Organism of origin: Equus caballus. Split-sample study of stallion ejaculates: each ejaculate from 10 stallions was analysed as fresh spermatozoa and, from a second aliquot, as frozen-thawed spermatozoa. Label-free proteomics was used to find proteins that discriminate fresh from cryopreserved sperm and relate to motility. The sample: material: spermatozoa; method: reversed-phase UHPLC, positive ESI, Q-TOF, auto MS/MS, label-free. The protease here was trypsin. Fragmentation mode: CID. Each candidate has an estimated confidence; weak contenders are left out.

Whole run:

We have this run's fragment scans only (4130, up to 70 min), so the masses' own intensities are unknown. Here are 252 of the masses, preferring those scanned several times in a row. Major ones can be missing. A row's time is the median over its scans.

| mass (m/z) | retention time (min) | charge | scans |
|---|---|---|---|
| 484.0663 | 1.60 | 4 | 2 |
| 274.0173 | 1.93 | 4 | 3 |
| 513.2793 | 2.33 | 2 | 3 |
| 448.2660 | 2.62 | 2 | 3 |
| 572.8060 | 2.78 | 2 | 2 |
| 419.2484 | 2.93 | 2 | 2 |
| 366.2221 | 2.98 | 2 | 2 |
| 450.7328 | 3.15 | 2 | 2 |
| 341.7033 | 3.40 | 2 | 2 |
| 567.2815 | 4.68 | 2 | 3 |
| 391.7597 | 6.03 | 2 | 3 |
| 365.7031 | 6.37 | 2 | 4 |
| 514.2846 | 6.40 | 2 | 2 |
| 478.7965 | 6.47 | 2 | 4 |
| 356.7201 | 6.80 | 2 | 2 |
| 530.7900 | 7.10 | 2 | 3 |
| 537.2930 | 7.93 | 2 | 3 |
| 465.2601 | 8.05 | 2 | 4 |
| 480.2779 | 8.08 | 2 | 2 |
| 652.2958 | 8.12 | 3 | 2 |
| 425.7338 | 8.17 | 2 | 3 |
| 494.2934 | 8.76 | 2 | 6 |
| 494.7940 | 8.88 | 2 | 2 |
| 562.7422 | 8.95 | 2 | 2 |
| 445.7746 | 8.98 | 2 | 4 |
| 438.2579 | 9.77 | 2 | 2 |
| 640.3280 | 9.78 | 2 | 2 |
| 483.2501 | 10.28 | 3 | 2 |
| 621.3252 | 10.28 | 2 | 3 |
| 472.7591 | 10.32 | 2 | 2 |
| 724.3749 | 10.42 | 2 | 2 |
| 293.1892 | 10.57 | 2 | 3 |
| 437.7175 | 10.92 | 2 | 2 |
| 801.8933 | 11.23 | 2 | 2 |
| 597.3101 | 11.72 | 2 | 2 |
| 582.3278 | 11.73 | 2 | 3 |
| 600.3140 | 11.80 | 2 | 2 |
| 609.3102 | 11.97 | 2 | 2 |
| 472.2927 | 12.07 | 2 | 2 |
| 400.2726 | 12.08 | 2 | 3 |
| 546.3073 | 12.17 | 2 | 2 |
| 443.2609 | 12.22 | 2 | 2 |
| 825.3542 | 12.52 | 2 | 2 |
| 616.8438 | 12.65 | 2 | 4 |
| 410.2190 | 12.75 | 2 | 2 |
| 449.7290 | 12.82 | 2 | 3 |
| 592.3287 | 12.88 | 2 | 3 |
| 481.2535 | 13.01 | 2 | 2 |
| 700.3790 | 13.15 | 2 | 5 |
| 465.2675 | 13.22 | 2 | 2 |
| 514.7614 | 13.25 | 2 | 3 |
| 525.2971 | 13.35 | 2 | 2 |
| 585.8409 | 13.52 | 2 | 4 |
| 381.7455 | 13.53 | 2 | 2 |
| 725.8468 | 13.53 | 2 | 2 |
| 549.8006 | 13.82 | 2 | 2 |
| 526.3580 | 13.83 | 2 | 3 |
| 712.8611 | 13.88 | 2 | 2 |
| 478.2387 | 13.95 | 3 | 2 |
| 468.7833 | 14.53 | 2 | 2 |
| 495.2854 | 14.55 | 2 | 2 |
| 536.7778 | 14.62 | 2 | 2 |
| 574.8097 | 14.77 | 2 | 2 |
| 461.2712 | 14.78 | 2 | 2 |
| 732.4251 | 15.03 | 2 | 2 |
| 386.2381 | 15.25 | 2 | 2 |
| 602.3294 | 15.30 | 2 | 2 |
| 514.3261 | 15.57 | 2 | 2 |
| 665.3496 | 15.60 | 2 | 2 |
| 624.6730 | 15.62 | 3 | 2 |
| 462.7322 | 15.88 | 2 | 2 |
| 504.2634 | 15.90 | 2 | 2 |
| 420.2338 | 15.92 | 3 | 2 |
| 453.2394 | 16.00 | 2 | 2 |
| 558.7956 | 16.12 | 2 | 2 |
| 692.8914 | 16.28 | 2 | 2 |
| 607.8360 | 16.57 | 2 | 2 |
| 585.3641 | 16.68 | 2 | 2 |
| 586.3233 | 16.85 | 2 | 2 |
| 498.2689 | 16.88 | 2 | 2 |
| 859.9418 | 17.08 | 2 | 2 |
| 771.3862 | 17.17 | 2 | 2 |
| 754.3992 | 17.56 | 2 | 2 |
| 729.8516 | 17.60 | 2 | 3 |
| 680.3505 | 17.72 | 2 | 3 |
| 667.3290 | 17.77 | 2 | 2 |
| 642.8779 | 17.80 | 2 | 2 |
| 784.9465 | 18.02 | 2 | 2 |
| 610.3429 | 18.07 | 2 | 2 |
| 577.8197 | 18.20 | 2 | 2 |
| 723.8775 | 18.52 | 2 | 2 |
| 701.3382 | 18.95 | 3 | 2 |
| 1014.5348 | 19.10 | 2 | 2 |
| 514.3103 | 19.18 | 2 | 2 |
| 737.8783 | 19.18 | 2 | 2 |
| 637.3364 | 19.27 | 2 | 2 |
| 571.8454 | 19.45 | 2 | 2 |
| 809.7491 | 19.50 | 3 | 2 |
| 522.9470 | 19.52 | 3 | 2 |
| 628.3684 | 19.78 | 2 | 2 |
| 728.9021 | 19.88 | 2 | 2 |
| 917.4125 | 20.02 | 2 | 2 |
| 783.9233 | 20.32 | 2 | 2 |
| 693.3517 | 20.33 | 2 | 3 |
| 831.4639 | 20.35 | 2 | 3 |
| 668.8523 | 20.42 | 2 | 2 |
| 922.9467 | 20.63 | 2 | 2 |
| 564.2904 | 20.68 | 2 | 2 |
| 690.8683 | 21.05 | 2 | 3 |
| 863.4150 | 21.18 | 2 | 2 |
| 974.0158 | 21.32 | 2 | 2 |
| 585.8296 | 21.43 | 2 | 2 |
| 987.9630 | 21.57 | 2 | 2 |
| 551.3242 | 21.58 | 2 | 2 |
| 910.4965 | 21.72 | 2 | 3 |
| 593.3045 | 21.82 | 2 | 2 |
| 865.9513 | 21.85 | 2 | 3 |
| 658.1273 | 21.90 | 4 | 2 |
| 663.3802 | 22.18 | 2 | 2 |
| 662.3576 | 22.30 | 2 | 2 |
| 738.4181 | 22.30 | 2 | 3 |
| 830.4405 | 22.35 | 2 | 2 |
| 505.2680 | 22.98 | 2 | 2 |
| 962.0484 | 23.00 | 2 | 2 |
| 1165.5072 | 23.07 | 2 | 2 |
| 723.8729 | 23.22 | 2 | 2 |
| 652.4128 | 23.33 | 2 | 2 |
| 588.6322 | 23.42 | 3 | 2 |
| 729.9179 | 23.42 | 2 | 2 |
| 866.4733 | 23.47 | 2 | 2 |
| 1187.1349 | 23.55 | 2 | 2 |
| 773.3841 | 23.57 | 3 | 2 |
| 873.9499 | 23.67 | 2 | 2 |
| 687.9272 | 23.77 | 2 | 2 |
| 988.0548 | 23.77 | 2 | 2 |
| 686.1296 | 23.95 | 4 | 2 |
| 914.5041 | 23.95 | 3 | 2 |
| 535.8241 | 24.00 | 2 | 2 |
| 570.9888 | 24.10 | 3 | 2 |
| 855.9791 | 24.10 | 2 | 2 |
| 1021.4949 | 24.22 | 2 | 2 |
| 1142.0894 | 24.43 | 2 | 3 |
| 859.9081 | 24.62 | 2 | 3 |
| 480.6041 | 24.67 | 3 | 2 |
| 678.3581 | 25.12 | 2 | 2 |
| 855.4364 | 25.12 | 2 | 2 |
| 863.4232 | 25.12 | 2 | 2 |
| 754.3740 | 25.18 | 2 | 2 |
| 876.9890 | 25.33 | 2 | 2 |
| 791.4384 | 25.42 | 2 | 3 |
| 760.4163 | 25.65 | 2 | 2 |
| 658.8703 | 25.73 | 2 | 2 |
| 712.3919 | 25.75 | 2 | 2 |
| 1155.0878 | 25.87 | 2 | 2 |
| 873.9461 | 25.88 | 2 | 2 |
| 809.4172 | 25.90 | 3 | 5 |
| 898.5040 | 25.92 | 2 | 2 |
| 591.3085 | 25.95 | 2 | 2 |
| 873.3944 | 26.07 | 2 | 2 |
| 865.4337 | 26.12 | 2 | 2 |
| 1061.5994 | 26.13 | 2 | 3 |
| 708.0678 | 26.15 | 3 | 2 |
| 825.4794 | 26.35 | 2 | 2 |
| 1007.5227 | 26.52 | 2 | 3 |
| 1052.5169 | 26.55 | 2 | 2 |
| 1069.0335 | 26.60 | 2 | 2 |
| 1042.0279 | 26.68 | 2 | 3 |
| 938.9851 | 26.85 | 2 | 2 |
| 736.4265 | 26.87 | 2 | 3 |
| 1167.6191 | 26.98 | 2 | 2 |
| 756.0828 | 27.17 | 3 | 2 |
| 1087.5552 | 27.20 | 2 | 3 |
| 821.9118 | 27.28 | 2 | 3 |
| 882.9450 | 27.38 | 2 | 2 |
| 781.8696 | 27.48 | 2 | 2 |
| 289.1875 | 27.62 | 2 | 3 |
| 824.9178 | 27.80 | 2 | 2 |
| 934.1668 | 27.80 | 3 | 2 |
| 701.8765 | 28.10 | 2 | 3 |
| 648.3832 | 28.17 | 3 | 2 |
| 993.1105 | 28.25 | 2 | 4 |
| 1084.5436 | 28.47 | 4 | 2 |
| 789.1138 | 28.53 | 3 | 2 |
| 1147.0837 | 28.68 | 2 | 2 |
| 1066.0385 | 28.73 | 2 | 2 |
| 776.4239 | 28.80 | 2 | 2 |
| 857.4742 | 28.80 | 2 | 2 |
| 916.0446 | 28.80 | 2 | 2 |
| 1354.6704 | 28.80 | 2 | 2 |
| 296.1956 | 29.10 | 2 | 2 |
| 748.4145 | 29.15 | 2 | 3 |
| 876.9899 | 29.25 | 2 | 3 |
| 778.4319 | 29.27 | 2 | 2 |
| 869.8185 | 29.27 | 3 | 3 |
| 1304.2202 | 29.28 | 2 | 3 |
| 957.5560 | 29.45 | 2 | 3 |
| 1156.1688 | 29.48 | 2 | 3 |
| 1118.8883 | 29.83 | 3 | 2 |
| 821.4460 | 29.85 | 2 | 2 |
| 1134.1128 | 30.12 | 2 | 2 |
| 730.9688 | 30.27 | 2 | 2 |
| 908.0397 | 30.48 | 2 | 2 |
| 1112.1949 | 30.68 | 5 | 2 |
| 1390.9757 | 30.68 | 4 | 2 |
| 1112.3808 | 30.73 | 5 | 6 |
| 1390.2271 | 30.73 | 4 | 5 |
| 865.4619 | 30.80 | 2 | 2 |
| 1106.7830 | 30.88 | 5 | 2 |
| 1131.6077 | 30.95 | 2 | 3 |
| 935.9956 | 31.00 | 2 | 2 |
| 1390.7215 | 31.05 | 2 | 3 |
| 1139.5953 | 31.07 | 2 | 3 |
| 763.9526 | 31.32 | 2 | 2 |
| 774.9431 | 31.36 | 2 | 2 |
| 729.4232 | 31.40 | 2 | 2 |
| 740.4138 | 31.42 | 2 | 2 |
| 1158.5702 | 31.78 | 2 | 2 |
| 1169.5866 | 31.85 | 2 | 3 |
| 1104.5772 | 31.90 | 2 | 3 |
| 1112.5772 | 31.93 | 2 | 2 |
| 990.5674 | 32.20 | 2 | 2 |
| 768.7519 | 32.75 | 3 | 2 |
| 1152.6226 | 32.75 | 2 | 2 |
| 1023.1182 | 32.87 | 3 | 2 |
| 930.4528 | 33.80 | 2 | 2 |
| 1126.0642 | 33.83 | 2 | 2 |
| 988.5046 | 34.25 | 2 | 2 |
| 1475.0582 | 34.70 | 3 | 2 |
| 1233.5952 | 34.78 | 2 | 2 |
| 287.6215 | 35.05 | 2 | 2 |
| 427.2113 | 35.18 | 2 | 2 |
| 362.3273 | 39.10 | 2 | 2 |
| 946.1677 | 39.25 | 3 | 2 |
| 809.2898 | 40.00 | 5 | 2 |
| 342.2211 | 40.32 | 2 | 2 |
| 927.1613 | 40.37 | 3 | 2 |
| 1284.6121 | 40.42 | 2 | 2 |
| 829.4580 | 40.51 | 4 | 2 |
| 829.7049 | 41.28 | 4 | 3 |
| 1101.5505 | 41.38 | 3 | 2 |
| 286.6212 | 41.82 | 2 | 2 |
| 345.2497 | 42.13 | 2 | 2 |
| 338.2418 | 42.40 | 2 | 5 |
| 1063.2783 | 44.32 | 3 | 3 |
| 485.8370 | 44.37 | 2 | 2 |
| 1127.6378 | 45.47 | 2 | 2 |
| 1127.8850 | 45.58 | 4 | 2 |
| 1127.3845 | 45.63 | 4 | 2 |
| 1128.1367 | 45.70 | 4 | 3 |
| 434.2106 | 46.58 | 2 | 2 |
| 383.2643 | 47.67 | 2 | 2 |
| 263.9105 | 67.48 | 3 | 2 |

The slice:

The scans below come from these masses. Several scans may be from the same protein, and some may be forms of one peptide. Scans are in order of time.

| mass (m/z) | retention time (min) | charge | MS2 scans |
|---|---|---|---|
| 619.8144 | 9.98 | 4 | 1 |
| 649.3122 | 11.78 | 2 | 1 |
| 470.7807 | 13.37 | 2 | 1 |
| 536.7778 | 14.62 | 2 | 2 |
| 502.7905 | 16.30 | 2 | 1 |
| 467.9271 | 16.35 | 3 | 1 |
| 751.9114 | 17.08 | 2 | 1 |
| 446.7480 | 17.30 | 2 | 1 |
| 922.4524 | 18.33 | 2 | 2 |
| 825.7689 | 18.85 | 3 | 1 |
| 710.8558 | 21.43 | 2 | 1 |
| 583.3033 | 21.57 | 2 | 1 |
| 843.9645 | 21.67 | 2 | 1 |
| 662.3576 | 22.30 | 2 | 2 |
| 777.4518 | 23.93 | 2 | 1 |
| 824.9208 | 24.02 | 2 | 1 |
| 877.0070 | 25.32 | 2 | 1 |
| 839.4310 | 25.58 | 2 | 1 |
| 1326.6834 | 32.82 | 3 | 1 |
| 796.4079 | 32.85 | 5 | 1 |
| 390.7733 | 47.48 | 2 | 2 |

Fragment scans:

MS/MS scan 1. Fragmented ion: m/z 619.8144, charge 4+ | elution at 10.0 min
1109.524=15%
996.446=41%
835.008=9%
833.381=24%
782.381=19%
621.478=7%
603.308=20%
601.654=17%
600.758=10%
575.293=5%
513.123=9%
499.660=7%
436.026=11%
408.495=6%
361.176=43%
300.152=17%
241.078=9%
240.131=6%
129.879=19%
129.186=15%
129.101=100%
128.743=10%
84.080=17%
Assigned peaks: no assignments
Proposed peptides: none found

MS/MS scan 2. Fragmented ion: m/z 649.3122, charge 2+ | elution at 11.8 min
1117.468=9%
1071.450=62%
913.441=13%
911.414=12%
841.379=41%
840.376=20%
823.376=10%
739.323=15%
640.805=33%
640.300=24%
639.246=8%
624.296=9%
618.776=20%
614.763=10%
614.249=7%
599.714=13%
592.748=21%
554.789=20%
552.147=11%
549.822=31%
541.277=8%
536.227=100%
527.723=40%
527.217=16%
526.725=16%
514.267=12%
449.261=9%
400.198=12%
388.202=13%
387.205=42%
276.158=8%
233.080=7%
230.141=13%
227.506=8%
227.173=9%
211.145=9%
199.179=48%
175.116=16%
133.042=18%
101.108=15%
Assigned peaks: 175.116: y_1 +R; 624.296: y_5; 739.323: y_6 +N(+0.98); 840.376: y_7 +T; 911.414: y_8 +A; 1071.450: y_9 +C(+57.02); 536.227: y_9^2; 227.173: b_2 +LI; 387.205: b_3 +C(+57.02); 527.217: y_9-H2O^2; 527.723: y_9-NH3^2; 541.277: b_5-H2O; 841.379: b_8-H2O; 199.179: a_2; 640.300: prec-H2O^2; 640.805: prec-NH3^2; 133.042: immonium C(cam)
Proposed peptides:
1. LIC(+57.02)ATN(+0.98)GQTYR: 95%
Protein: Kazal-like domain-containing protein (LOC102149479, A0A9L0S0X5)

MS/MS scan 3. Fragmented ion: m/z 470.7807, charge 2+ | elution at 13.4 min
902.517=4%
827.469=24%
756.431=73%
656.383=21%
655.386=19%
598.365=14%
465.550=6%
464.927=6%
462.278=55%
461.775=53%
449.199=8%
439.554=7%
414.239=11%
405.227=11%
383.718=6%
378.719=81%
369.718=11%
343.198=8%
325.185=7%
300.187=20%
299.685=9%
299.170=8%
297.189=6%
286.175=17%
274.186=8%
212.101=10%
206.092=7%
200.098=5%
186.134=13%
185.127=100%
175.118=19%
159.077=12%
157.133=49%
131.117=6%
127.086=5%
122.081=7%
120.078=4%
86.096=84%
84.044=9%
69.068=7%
Assigned peaks: 175.118: y_1 +R; 274.186: y_2 +V; 598.365: y_5 +PNI; 299.685: y_5^2; 655.386: y_6 +G; 756.431: y_7 +T; 378.719: y_7^2; 827.469: y_8 +A; 414.239: y_8^2; 185.127: b_2 +IA; 286.175: b_3 +T; 343.198: b_4 +G; 369.718: y_7-H2O^2; 325.185: b_4-H2O; 157.133: a_2; 461.775: prec-H2O^2; 159.077: int TG; 212.101: int PN; 86.096: immonium L/I; 462.278: prec-H2O^2 isotope
Proposed peptides:
1. IATGPNIVR: 99%
Protein: Synaptophysin like 1 (SYPL1, A0A3Q2HJM2)

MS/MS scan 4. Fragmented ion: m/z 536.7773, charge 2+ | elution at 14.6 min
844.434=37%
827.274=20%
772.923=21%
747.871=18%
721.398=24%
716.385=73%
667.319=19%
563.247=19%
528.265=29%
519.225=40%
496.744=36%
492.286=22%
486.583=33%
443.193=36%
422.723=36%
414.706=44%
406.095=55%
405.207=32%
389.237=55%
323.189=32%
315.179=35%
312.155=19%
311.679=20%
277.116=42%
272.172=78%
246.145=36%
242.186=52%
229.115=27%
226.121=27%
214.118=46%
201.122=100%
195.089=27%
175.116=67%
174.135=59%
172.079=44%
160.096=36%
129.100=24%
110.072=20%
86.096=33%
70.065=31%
Assigned peaks: 175.116: y_1 +R; 492.286: y_4 +GIF; 315.179: y_5^2 +H; 716.385: y_6 +S; 844.434: y_7 +Q; 422.723: y_7^2; 229.115: b_2 +DI; 563.247: b_5-H2O; 201.122: a_2; 528.265: prec-NH3^2; 86.096: immonium L/I; 110.072: immonium H
Proposed peptides:
1. DIQSHGIFR: 99%
Protein: F-actin-capping protein subunit alpha (LOC111773936, A0A3Q2HB92)

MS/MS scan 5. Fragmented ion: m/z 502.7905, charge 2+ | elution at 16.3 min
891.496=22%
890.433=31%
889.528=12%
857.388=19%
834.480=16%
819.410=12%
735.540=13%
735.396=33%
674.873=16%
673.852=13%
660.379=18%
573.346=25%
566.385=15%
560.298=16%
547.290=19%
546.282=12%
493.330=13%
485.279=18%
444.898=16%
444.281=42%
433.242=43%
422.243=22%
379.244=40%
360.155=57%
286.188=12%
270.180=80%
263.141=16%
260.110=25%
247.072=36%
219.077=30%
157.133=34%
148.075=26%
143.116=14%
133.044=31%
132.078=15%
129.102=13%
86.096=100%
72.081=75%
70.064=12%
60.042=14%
Assigned peaks: 444.281: y_4; 735.396: y_6 +YQ; 834.480: y_7 +V; 891.496: y_8 +G; 270.180: b_3 +LGV; 433.242: b_4 +Y; 129.102: y_1-H2O; 143.116: a_2; 70.064: immonium P; 72.081: immonium V; 86.096: immonium L/I
Proposed peptides:
1. LGVYQPSIK: 98%
Protein: Peptidase S1 domain-containing protein (LOC100051500, F7DGL8)

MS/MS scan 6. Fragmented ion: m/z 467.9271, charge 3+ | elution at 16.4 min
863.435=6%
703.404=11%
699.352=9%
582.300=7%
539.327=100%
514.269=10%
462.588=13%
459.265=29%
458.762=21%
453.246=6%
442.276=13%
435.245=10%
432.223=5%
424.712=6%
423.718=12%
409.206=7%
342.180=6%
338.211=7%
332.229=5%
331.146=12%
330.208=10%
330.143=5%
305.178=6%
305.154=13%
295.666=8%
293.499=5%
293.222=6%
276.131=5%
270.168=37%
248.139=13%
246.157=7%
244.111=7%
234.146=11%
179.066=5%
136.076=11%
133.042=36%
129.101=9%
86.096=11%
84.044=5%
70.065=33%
Assigned peaks: 246.157: y_2 +AR; 442.276: y_4 +PV; 539.327: y_5 +P; 270.168: y_5^2; 699.352: y_6 +C(+57.02); 435.245: y_8^2 +GL; 295.666: b_5^2; 703.404: b_6 +L; 863.435: b_7 +C(+57.02); 432.223: b_7^2; 423.718: b_7-NH3^2; 70.065: immonium P; 84.044: immonium Q-NH3; 86.096: immonium L/I; 133.042: immonium C(cam); 136.076: immonium Y
Proposed peptides:
1. LKYQGLC(+57.02)PPVAR: 99%
Protein: Angiotensin-converting enzyme (ACE, F6ZSR4)

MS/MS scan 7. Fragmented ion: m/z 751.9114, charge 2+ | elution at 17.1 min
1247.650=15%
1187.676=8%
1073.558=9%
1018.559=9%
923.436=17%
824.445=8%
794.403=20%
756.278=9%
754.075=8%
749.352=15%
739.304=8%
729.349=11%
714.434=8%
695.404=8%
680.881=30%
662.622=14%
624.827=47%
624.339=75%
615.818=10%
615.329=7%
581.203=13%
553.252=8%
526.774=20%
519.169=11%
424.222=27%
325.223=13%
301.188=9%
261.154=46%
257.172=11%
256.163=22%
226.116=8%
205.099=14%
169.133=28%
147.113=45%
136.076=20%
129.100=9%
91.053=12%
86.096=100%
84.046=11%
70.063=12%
Assigned peaks: 147.113: y_1 +K; 261.154: y_2 +N; 424.222: y_3 +Y; 553.252: y_4 +E; 794.403: y_6 +LQ; 923.436: y_7 +E; 1247.650: y_10 +PVK; 624.339: y_10^2; 680.881: y_11^2 +L; 256.163: b_3 +AAL; 129.100: y_1-H2O; 615.329: y_10-H2O^2; 615.818: y_10-NH3^2; 325.223: int PVK; 695.404: int PVKELQ; 70.063: immonium P; 86.096: immonium L/I; 136.076: immonium Y
Proposed peptides:
1. AALPVKELQEYNK: 99%
Protein: Angiotensin-converting enzyme (ACE, F6ZSR4)

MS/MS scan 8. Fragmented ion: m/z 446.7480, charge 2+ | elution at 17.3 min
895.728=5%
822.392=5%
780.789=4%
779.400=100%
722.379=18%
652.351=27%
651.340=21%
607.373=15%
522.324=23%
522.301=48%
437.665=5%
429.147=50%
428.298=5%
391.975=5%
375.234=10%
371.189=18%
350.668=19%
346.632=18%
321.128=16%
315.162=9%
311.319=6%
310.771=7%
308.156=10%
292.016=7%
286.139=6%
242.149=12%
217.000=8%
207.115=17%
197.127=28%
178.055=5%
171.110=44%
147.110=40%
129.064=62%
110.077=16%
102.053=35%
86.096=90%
Assigned peaks: 375.234: y_3 +LSR; 522.301: y_4 +F; 651.340: y_5 +E; 722.379: y_6 +A; 779.400: y_7 +G; 171.110: b_2 +IG; 242.149: b_3 +A; 371.189: b_4 +E; 129.064: int GA; 86.096: immonium L/I; 102.053: immonium E
Proposed peptides:
1. IGAEFLSR: 99%
Protein: Aspartate aminotransferase, cytoplasmic (GOT1, P08906)

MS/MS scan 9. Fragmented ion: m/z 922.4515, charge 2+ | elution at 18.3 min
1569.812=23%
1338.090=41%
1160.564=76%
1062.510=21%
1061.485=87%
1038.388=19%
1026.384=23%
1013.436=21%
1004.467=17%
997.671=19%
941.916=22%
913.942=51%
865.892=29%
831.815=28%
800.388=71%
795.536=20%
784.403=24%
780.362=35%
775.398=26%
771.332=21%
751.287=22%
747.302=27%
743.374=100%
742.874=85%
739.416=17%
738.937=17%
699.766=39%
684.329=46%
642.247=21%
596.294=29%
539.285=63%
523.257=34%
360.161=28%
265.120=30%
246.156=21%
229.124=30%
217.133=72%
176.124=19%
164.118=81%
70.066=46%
Assigned peaks: 246.156: y_2 +AR; 1004.467: y_8; 1061.485: y_9 +G; 1160.564: y_10 +V; 742.874: y_13^2 +PNI; 800.388: y_14^2 +D; 865.892: y_15^2 +M; 360.161: b_3 +IMD; 684.329: b_6 +PNI; 217.133: a_2; 913.942: prec-NH3^2; 70.066: immonium P; 743.374: y_13^2 isotope
Proposed peptides:
1. IMDPNIVGTEHYEVAR: 90%
Protein: ATP synthase subunit beta (ATP5F1B, F6U187)

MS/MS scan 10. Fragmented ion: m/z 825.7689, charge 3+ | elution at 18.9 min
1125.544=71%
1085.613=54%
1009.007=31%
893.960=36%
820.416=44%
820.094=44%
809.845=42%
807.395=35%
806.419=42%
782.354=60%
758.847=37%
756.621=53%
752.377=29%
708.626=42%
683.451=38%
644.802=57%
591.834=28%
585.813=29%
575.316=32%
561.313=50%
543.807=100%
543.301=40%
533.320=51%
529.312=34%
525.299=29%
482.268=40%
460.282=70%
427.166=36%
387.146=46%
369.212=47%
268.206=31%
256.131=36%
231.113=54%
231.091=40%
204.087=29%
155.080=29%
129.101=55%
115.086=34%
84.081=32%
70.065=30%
Assigned peaks: 460.282: y_4; 575.316: y_5 +D; 893.960: y_16^2; 561.313: b_5; 1085.613: b_10; 543.301: b_10^2; 591.834: b_11^2 +P; 533.320: a_5; 820.094: prec-NH3^3; 70.065: immonium P; 84.081: immonium K-NH3
Proposed peptides:
1. RYAGLKPGELPTC(+57.02)ESLKDTIAR: 90%
Protein: Phosphoglycerate mutase (PGAM2, A0A9L0SBP2)

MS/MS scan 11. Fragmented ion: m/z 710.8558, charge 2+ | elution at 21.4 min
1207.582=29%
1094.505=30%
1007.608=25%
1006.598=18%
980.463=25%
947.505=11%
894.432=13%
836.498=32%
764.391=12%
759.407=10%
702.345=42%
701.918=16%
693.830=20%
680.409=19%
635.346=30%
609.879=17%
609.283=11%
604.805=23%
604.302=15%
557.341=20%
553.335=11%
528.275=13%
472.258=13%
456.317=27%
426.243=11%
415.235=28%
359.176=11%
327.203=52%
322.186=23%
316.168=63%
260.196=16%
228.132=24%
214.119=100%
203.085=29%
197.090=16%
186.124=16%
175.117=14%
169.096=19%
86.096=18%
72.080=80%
Assigned peaks: 175.117: y_1 +R; 322.186: y_2 +F; 635.346: y_5 +EAL; 764.391: y_6 +E; 980.463: y_8 +SE; 1094.505: y_9 +N; 1207.582: y_10 +L; 604.302: y_10^2; 214.119: b_2 +VN; 327.203: b_3 +L; 528.275: b_5 +NS; 197.090: b_2-NH3; 186.124: a_2; 702.345: prec-NH3^2; 228.132: int NL; 72.080: immonium V; 86.096: immonium L/I
Proposed peptides:
1. VNLNSEEEALFR: 99%
Protein: L-lactate dehydrogenase (LDHC, A0A5F5PIH4)
Further peaks fit a co-eluting peptide: MALVGLGVSHPVLK, 2+, precursor 710.92. Ions: 203.085: b_2; 260.196: y_2; 316.168: b_3; 415.235: b_4; 456.317: y_4; 472.258: b_5; 680.409: y_6; 836.498: y_8; 1006.598: y_10

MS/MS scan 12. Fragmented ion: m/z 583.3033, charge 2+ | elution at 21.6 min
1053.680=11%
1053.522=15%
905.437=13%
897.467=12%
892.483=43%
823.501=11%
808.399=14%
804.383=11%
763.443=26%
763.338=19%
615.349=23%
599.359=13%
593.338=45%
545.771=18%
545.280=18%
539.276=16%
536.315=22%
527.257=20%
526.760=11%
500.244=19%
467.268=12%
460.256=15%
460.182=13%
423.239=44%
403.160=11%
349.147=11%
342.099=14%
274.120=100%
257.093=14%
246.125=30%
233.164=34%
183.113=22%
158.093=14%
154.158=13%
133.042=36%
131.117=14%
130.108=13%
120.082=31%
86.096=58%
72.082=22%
Assigned peaks: 536.315: y_4; 593.338: y_5 +G; 763.443: y_7 +GL; 892.483: y_8 +E; 526.760: y_9^2 +C(+57.02); 274.120: b_2 +IC(+57.02); 403.160: b_3 +E; 460.182: b_4 +G; 158.093: y_1-NH3; 246.125: a_2; 86.096: immonium L/I; 120.082: immonium F; 133.042: immonium C(cam)
Proposed peptides:
1. IC(+57.02)EGLGLTFR: 99%
Protein: CUB domain-containing protein (F6YF43)

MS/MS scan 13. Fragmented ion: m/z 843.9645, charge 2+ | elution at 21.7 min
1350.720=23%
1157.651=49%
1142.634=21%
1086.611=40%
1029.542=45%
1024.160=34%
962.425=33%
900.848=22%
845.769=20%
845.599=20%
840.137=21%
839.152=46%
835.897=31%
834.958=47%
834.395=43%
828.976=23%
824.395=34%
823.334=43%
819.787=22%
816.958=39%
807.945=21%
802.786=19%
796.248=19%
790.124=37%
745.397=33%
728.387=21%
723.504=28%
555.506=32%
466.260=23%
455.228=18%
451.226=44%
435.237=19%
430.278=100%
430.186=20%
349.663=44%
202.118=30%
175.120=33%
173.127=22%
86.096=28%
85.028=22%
Assigned peaks: 175.120: y_1 +R; 430.278: y_4 +VGV; 1157.651: y_10; 1029.542: b_9; 1142.634: b_10 +I; 173.127: a_2; 834.958: prec-H2O^2; 86.096: immonium L/I
Proposed peptides:
1. LSSIEELKEIDVGVR: 90%
Protein: Pyruvate dehydrogenase E1 component subunit alpha (PDHA2, A0A5F5PZG6)

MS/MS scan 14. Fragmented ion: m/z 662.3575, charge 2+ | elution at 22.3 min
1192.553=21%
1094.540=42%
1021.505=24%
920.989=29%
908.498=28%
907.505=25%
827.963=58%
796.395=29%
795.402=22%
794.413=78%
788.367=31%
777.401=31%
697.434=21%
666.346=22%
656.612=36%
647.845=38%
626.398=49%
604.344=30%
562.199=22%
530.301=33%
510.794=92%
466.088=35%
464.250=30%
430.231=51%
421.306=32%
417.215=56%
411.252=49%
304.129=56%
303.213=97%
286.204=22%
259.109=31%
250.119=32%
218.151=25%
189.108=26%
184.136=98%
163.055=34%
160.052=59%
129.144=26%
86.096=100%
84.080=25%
Assigned peaks: 303.213: y_2 +KR; 666.346: y_5 +FTD; 794.413: y_6 +Q; 907.505: y_7 +L; 510.794: y_8^2 +L; 304.129: b_3 +SCL; 417.215: b_4 +L; 530.301: b_5 +L; 1021.505: b_9; 777.401: y_6-NH3; 163.055: a_2; 84.080: immonium K-NH3; 86.096: immonium L/I
Proposed peptides:
1. SCLLLQFTDKR: 98%
Protein: RAB2B, member RAS oncogene family (RAB2B, F7AWD2)

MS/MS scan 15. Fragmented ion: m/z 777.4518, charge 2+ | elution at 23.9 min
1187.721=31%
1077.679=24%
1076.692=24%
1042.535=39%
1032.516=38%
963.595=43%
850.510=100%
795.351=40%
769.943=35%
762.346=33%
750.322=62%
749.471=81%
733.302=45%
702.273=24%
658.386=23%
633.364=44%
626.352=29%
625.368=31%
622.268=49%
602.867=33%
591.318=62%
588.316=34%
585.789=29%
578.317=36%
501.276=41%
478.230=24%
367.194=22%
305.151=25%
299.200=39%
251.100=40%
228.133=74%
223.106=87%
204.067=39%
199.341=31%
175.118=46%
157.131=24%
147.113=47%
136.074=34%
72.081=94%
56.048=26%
Assigned peaks: 147.113: y_1 +K; 749.471: y_7; 850.510: y_8 +T; 963.595: y_9 +L; 1076.692: y_10 +L; 602.867: y_11^2 +Q; 251.100: b_2 +YS; 478.230: b_4 +VQ; 591.318: b_5 +L; 1187.721: y_11-NH3; 223.106: a_2; 228.133: int VQ; 72.081: immonium V; 136.074: immonium Y
Proposed peptides:
1. YSVQLLTPAHLLAK: 99%
Protein: RuvB-like helicase (RUVBL1, A0A9L0R5U3)

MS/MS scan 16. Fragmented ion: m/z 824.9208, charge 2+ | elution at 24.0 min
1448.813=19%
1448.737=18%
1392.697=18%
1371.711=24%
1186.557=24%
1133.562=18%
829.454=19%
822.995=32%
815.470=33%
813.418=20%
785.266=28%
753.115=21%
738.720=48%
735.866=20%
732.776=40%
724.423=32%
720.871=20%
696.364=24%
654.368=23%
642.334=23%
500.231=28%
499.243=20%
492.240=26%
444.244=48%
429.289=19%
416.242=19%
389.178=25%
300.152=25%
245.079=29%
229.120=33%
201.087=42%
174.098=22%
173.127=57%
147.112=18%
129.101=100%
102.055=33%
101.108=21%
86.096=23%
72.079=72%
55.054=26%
Assigned peaks: 147.112: y_1 +K; 1448.737: y_12; 201.087: b_2 +AE; 300.152: b_3 +V; 500.231: b_5 +EA; 129.101: y_1-H2O; 389.178: y_3-H2O; 72.079: immonium V; 86.096: immonium L/I; 101.108: immonium K; 102.055: immonium E
Proposed peptides:
1. AEVEAIMEQLKEMK: 90%
Protein: Outer dense fiber protein 2 (ODF2, A0A3Q2H439)

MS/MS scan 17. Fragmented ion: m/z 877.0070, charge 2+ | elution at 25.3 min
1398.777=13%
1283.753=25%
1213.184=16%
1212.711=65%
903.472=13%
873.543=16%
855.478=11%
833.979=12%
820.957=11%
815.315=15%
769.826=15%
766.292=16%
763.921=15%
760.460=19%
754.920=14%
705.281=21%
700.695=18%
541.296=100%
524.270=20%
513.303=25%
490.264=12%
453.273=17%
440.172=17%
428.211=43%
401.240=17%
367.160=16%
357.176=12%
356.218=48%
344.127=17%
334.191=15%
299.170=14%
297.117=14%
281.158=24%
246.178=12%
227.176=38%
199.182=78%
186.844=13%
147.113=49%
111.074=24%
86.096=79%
Assigned peaks: 147.113: y_1 +K; 246.178: y_2 +V; 760.460: y_7; 873.543: y_8 +L; 1212.711: y_11 +PEL; 1283.753: y_12 +A; 763.921: y_14^2 +EN; 227.176: b_2 +IL; 356.218: b_3 +E; 541.296: b_5 +NA; 754.920: y_14-H2O^2; 524.270: b_5-NH3; 199.182: a_2; 513.303: a_5; 357.176: int LEN; 401.240: int STVL; 428.211: int LENA; 453.273: int PELL; 86.096: immonium L/I
Proposed peptides:
1. ILENAPELLNSTVLVK: 99%
Protein: ATP binding cassette subfamily A member 14 (ABCA14, F6UX18)

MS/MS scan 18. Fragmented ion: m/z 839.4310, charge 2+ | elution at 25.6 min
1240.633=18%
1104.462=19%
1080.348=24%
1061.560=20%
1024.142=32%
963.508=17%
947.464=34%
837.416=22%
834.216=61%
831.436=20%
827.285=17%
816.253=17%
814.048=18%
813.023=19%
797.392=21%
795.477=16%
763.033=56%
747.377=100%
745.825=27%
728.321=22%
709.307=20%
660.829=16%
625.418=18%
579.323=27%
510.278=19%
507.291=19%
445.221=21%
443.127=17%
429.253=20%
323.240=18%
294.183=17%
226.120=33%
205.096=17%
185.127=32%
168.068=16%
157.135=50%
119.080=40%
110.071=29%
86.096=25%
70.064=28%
Assigned peaks: no assignments
Proposed peptides: unassigned

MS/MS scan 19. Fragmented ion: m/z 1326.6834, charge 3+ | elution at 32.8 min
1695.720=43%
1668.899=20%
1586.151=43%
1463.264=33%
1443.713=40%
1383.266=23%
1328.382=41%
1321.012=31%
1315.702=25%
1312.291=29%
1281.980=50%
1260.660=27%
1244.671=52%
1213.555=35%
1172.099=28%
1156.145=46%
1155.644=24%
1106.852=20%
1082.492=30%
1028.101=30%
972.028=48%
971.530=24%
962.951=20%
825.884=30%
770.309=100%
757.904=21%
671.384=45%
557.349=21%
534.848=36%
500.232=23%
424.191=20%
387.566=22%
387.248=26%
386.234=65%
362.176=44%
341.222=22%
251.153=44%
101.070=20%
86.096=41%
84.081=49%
Assigned peaks: 971.530: y_17^2; 1028.101: y_18^2 +I; 1155.644: y_21^2 +PTG; 1383.266: y_25^2; 251.153: b_2 +HL; 770.309: b_7; 1082.492: b_10 +QAI; 1213.555: b_11 +M; 362.176: b_3-H2O; 825.884: b_15-H2O^2; 1321.012: prec-NH3^3; 84.081: immonium K-NH3; 86.096: immonium L/I; 101.070: immonium Q; 972.028: y_17^2 isotope; 1156.145: y_21^2 isotope
Proposed peptides:
1. HLEGMSDQAIMDLNLPTGIPIVYELDAALKPTKPMR: 60%
Protein: Phosphoglycerate mutase (PGAM2, A0A9L0SBP2), if the peptide is right

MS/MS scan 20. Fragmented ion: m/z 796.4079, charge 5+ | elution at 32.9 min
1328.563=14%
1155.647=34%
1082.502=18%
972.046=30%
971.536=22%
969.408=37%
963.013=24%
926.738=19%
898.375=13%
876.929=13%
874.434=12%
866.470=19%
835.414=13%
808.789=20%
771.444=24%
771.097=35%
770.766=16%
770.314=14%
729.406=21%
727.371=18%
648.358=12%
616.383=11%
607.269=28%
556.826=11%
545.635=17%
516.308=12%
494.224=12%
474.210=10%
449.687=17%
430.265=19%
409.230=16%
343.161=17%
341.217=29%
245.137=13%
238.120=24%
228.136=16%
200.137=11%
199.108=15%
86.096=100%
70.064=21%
Assigned peaks: 729.406: y_6; 556.826: y_10^2; 866.470: y_15^2; 971.536: y_17^2 +PI; 1155.647: y_21^2; 770.766: y_21^3; 770.314: b_7; 898.375: b_8 +Q; 449.687: b_8^2; 969.408: b_9 +A; 1082.502: b_10 +I; 607.269: b_11^2 +M; 1328.563: b_12 +D; 963.013: y_17-NH3^2; 199.108: int PT; 341.217: int LNL; 343.161: int DLN; 70.064: immonium P; 86.096: immonium L/I; 771.097: y_21^3 isotope; 972.046: y_17^2 isotope
Proposed peptides:
1. HLEGMSDQAIMDLNLPTGIPIVYELDAALKPTKPMR: 90%
Protein: Phosphoglycerate mutase (PGAM2, A0A9L0SBP2)

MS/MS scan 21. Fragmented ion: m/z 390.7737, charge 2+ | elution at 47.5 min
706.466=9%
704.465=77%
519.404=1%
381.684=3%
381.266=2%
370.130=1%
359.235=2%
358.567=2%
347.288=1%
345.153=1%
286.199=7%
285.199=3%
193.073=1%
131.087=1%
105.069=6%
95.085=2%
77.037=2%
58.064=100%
Assigned peaks: no assignments
Proposed peptides: unassigned

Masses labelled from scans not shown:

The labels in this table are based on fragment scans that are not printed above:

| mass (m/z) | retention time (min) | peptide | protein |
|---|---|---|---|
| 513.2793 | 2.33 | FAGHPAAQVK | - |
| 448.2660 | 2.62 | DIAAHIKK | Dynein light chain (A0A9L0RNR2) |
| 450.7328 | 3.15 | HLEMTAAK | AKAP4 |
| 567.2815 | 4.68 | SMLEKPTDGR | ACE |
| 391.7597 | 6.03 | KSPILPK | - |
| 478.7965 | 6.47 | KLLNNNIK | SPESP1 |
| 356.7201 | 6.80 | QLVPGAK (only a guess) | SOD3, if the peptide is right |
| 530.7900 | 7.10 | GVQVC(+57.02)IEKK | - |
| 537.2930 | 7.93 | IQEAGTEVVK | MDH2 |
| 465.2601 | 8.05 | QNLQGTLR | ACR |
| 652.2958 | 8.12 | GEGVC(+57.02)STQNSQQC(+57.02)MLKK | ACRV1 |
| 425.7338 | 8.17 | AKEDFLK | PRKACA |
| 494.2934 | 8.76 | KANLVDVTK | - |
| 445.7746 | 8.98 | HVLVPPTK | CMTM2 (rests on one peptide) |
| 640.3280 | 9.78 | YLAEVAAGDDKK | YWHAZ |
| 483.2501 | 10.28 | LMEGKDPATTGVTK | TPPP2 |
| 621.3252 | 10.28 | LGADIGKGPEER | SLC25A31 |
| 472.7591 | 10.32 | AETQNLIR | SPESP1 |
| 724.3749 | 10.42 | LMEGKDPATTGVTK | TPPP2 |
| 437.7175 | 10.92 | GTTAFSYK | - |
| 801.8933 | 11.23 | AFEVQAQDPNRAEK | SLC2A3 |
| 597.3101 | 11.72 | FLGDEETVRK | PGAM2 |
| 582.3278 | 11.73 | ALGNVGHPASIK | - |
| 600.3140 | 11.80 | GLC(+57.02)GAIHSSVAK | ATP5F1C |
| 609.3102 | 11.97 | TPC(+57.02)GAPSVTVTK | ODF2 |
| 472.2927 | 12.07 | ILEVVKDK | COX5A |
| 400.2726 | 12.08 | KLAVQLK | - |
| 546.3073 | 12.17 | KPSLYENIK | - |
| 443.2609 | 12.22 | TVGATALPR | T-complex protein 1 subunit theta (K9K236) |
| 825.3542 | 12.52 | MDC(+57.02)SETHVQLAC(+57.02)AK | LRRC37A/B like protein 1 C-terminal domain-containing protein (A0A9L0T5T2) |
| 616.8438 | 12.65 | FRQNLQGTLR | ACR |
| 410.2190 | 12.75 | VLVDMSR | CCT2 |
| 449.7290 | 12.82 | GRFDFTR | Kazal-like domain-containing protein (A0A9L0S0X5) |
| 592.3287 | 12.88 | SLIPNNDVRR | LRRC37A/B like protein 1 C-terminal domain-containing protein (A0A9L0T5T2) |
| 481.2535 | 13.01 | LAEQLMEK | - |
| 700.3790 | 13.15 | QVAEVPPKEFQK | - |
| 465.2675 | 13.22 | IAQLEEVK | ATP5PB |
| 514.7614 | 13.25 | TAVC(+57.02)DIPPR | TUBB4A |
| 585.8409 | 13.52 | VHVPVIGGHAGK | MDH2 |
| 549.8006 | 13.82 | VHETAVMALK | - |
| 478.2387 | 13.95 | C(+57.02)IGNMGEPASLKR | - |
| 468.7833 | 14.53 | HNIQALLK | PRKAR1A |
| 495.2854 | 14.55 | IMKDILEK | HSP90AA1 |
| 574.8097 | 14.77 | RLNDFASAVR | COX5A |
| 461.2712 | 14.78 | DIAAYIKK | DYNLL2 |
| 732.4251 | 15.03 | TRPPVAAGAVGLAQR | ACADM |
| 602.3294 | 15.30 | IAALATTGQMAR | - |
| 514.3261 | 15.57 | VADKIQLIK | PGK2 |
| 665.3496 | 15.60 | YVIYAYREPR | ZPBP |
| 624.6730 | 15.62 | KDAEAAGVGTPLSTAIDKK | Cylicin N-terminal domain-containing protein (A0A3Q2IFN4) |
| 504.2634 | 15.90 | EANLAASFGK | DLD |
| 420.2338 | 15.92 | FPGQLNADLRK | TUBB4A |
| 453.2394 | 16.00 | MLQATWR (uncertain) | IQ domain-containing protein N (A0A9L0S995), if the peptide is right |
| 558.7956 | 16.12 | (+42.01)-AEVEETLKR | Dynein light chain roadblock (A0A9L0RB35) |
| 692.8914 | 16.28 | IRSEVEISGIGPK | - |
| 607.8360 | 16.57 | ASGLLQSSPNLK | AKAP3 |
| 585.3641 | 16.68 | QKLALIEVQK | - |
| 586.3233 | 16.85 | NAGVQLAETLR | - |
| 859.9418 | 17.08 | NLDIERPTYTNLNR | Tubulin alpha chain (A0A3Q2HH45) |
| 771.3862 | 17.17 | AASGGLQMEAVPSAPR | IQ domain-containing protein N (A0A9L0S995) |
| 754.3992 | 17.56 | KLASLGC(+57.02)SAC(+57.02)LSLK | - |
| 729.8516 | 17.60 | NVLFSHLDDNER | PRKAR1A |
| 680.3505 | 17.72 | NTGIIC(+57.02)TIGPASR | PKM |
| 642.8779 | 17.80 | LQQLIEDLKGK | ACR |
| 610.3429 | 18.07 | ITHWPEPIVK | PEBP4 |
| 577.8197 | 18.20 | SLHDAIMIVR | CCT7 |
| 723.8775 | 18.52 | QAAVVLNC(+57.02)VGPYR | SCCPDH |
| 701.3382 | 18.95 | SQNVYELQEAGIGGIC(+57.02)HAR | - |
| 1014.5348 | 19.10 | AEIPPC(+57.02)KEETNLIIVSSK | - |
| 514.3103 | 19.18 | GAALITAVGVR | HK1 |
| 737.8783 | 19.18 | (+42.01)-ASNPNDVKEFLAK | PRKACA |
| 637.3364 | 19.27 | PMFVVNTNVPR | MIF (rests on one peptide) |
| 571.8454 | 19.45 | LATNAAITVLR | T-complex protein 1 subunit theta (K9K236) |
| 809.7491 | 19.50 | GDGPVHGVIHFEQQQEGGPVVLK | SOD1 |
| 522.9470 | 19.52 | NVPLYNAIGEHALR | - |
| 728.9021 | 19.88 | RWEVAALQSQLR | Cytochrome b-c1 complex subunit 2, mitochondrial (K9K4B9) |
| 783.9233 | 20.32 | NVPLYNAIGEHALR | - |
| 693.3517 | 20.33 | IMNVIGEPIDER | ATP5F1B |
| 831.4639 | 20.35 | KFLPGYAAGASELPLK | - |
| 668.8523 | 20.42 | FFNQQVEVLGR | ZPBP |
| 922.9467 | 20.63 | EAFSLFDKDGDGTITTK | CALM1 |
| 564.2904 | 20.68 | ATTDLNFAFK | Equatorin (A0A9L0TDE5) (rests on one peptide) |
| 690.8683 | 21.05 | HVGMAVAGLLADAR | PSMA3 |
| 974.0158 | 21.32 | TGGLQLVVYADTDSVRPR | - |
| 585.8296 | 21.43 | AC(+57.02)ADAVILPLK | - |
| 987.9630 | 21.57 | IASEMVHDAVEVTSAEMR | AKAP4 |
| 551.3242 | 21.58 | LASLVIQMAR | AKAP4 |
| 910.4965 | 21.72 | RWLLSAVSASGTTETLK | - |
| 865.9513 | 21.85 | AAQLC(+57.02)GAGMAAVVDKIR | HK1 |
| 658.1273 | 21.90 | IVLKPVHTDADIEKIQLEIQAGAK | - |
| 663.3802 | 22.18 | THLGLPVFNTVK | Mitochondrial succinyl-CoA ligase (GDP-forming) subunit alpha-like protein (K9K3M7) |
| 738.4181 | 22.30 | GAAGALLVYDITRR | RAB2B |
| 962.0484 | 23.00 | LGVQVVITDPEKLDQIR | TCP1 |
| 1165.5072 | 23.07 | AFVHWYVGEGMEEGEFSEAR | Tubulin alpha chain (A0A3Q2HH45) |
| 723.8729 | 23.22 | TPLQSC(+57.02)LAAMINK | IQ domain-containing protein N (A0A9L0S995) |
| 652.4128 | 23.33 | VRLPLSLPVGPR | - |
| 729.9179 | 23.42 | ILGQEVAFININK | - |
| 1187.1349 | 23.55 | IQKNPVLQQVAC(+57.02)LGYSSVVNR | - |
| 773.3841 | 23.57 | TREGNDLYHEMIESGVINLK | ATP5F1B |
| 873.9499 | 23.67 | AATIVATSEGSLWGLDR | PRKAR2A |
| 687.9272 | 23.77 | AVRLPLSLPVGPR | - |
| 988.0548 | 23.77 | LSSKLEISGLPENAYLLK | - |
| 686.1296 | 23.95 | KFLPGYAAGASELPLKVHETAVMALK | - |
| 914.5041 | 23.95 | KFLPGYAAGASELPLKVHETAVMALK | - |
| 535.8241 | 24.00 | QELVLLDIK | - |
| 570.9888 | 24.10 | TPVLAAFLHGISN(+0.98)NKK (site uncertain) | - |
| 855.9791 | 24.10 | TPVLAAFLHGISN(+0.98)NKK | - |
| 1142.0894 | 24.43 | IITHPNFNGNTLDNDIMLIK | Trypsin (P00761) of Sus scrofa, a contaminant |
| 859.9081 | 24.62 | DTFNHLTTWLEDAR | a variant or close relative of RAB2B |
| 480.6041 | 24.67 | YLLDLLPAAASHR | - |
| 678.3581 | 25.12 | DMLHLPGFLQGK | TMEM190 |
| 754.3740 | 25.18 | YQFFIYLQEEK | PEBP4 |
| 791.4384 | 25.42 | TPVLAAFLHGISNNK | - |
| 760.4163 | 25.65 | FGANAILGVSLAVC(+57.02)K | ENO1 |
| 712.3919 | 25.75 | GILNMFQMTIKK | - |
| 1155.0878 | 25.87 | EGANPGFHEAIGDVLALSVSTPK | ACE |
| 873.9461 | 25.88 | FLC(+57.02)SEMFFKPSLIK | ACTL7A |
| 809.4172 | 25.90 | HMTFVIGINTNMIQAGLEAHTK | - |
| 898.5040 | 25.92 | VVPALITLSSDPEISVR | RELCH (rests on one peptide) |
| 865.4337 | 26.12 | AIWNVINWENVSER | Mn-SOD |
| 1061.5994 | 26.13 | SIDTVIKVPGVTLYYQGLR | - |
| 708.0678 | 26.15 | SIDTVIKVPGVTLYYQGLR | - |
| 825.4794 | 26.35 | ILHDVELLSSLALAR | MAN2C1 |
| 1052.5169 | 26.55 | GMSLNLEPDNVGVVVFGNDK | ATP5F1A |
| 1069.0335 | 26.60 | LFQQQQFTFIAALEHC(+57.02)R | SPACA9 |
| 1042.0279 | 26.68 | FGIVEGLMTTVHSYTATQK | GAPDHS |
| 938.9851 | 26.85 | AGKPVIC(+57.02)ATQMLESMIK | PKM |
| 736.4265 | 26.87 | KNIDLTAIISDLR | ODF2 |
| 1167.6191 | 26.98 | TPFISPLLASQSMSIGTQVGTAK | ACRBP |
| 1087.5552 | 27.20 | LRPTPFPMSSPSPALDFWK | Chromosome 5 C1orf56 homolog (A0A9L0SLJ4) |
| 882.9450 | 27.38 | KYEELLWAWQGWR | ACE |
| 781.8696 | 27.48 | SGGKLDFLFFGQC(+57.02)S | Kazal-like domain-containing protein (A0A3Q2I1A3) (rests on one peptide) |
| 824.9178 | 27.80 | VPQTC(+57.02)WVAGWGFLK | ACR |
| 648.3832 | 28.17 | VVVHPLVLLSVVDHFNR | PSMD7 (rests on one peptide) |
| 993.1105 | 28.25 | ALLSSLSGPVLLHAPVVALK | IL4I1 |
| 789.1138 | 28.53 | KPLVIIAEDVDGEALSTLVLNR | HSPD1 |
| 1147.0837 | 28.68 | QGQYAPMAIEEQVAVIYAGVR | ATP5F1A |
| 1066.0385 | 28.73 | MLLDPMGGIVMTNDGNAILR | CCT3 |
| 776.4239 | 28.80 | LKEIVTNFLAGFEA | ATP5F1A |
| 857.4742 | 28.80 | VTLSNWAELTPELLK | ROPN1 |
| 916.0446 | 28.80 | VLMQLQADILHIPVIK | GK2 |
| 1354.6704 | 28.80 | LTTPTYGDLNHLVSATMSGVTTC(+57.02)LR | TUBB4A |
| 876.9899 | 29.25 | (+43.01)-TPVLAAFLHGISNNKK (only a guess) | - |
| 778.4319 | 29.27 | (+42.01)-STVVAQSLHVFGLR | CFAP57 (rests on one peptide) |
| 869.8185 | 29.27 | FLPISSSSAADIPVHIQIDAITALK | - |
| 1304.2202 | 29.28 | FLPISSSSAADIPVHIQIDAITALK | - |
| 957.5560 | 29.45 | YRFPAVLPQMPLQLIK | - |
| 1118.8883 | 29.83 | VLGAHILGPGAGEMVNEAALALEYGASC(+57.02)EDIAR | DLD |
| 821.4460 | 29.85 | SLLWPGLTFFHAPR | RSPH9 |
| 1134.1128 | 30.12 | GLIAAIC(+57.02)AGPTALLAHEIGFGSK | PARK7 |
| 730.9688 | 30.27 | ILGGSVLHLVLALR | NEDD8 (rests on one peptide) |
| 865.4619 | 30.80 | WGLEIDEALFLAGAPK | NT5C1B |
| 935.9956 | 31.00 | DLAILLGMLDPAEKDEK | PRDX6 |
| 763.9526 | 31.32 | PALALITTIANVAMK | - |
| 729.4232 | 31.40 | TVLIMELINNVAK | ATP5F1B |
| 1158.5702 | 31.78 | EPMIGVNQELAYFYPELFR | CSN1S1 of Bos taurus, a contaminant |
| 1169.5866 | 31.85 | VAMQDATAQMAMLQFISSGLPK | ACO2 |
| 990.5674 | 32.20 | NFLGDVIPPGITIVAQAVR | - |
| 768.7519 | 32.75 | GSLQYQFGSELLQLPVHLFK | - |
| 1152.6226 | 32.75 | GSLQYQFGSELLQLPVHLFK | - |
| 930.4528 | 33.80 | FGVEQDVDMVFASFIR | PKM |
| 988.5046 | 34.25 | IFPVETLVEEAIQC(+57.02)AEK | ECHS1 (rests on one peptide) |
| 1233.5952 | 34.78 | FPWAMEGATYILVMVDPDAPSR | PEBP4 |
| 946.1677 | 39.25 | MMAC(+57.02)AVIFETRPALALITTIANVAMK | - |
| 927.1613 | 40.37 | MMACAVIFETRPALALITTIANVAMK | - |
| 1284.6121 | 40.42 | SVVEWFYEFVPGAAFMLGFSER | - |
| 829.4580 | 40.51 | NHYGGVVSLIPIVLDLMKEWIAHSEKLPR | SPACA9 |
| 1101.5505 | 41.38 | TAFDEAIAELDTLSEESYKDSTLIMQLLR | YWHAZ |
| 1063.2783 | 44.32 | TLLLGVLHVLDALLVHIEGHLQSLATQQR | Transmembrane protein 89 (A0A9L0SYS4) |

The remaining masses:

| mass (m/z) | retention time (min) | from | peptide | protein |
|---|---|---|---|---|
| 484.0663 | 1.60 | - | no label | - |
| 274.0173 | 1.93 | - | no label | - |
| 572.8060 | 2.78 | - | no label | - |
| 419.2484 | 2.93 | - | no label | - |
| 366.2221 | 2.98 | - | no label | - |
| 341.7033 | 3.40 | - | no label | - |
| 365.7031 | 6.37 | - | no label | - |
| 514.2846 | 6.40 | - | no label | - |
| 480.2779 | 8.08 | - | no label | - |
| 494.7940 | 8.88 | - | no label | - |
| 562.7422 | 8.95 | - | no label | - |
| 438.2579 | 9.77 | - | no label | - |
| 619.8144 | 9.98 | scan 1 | no label | - |
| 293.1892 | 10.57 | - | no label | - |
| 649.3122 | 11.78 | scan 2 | LIC(+57.02)ATN(+0.98)GQTYR | Kazal-like domain-containing protein (A0A9L0S0X5) |
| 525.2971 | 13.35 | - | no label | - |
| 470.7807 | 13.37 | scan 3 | IATGPNIVR | SYPL1 |
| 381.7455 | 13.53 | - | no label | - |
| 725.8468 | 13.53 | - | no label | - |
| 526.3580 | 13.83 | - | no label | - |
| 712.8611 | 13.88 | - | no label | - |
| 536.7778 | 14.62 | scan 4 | DIQSHGIFR | F-actin-capping protein subunit alpha (A0A3Q2HB92) |
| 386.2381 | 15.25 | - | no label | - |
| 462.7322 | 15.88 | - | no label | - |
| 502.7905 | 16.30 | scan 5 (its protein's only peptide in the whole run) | LGVYQPSIK | Peptidase S1 domain-containing protein (F7DGL8) (rests on one peptide) |
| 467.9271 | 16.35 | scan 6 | LKYQGLC(+57.02)PPVAR | ACE |
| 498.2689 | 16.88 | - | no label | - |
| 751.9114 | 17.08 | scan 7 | AALPVKELQEYNK | ACE |
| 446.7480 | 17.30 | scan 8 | IGAEFLSR | GOT1 |
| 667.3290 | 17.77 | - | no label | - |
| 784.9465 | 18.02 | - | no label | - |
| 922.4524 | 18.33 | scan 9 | IMDPNIVGTEHYEVAR | ATP5F1B |
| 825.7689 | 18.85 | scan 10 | RYAGLKPGELPTC(+57.02)ESLKDTIAR | PGAM2 |
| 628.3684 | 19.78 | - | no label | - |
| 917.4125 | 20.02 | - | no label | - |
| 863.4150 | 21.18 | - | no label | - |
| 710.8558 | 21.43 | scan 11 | VNLNSEEEALFR | LDHC |
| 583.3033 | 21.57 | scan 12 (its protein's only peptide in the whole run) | IC(+57.02)EGLGLTFR | CUB domain-containing protein (F6YF43) (rests on one peptide) |
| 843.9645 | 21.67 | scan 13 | LSSIEELKEIDVGVR | PDHA2 |
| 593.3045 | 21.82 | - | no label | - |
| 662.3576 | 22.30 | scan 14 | SCLLLQFTDKR | RAB2B |
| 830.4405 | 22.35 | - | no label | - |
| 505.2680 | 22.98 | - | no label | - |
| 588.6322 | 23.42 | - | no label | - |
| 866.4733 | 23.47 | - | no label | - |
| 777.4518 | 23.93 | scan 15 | YSVQLLTPAHLLAK | RUVBL1 |
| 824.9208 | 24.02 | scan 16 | AEVEAIMEQLKEMK | ODF2 |
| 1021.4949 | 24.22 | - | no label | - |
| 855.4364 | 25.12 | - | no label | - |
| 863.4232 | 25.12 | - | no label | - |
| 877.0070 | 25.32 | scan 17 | ILENAPELLNSTVLVK | ABCA14 |
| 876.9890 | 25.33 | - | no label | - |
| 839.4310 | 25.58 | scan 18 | no label | - |
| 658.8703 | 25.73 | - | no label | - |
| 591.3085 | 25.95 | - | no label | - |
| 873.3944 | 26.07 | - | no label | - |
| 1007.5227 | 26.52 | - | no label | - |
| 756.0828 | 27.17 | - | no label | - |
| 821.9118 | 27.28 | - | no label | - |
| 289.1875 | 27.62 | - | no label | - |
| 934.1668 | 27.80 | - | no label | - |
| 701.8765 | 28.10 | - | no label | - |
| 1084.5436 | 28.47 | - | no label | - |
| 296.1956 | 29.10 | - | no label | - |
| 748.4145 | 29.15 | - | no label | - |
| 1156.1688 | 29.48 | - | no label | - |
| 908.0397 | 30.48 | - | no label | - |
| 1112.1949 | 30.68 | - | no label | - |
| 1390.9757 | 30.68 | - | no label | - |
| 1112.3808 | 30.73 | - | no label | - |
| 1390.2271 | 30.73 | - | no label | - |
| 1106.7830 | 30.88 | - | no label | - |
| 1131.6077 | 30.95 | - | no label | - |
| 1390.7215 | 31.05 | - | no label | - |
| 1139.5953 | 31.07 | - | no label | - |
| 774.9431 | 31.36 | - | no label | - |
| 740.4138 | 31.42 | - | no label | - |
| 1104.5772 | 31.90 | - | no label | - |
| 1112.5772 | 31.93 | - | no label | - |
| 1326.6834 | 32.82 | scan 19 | HLEGMSDQAIMDLNLPTGIPIVYELDAALKPTKPMR (uncertain) | PGAM2, if the peptide is right |
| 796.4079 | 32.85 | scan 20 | HLEGMSDQAIMDLNLPTGIPIVYELDAALKPTKPMR | PGAM2 |
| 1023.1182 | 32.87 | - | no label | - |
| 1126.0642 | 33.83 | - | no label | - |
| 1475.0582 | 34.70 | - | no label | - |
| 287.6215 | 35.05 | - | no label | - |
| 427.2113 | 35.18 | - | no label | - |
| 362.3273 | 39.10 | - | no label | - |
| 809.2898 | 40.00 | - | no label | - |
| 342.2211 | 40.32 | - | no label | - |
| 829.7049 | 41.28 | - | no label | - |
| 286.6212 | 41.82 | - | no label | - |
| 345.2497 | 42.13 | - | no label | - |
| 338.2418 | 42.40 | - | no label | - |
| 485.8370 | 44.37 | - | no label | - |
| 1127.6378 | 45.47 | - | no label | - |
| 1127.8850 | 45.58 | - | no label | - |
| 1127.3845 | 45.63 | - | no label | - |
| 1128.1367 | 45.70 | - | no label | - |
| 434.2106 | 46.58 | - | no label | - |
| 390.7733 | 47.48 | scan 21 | no label | - |
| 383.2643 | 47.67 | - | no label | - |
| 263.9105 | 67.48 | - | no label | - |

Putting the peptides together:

- Scans 6 and 7: 2 peptides of Angiotensin-converting enzyme (ACE, F6ZSR4). These scans cover residues 750-762 and 1115-1126 of its 1326 residues.
- Scans 10 and 20: 2 peptides of Phosphoglycerate mutase (PGAM2, A0A9L0SBP2). These scans cover residues 141-162 and 196-231 of its 253 residues. Scan 19 may belong here too.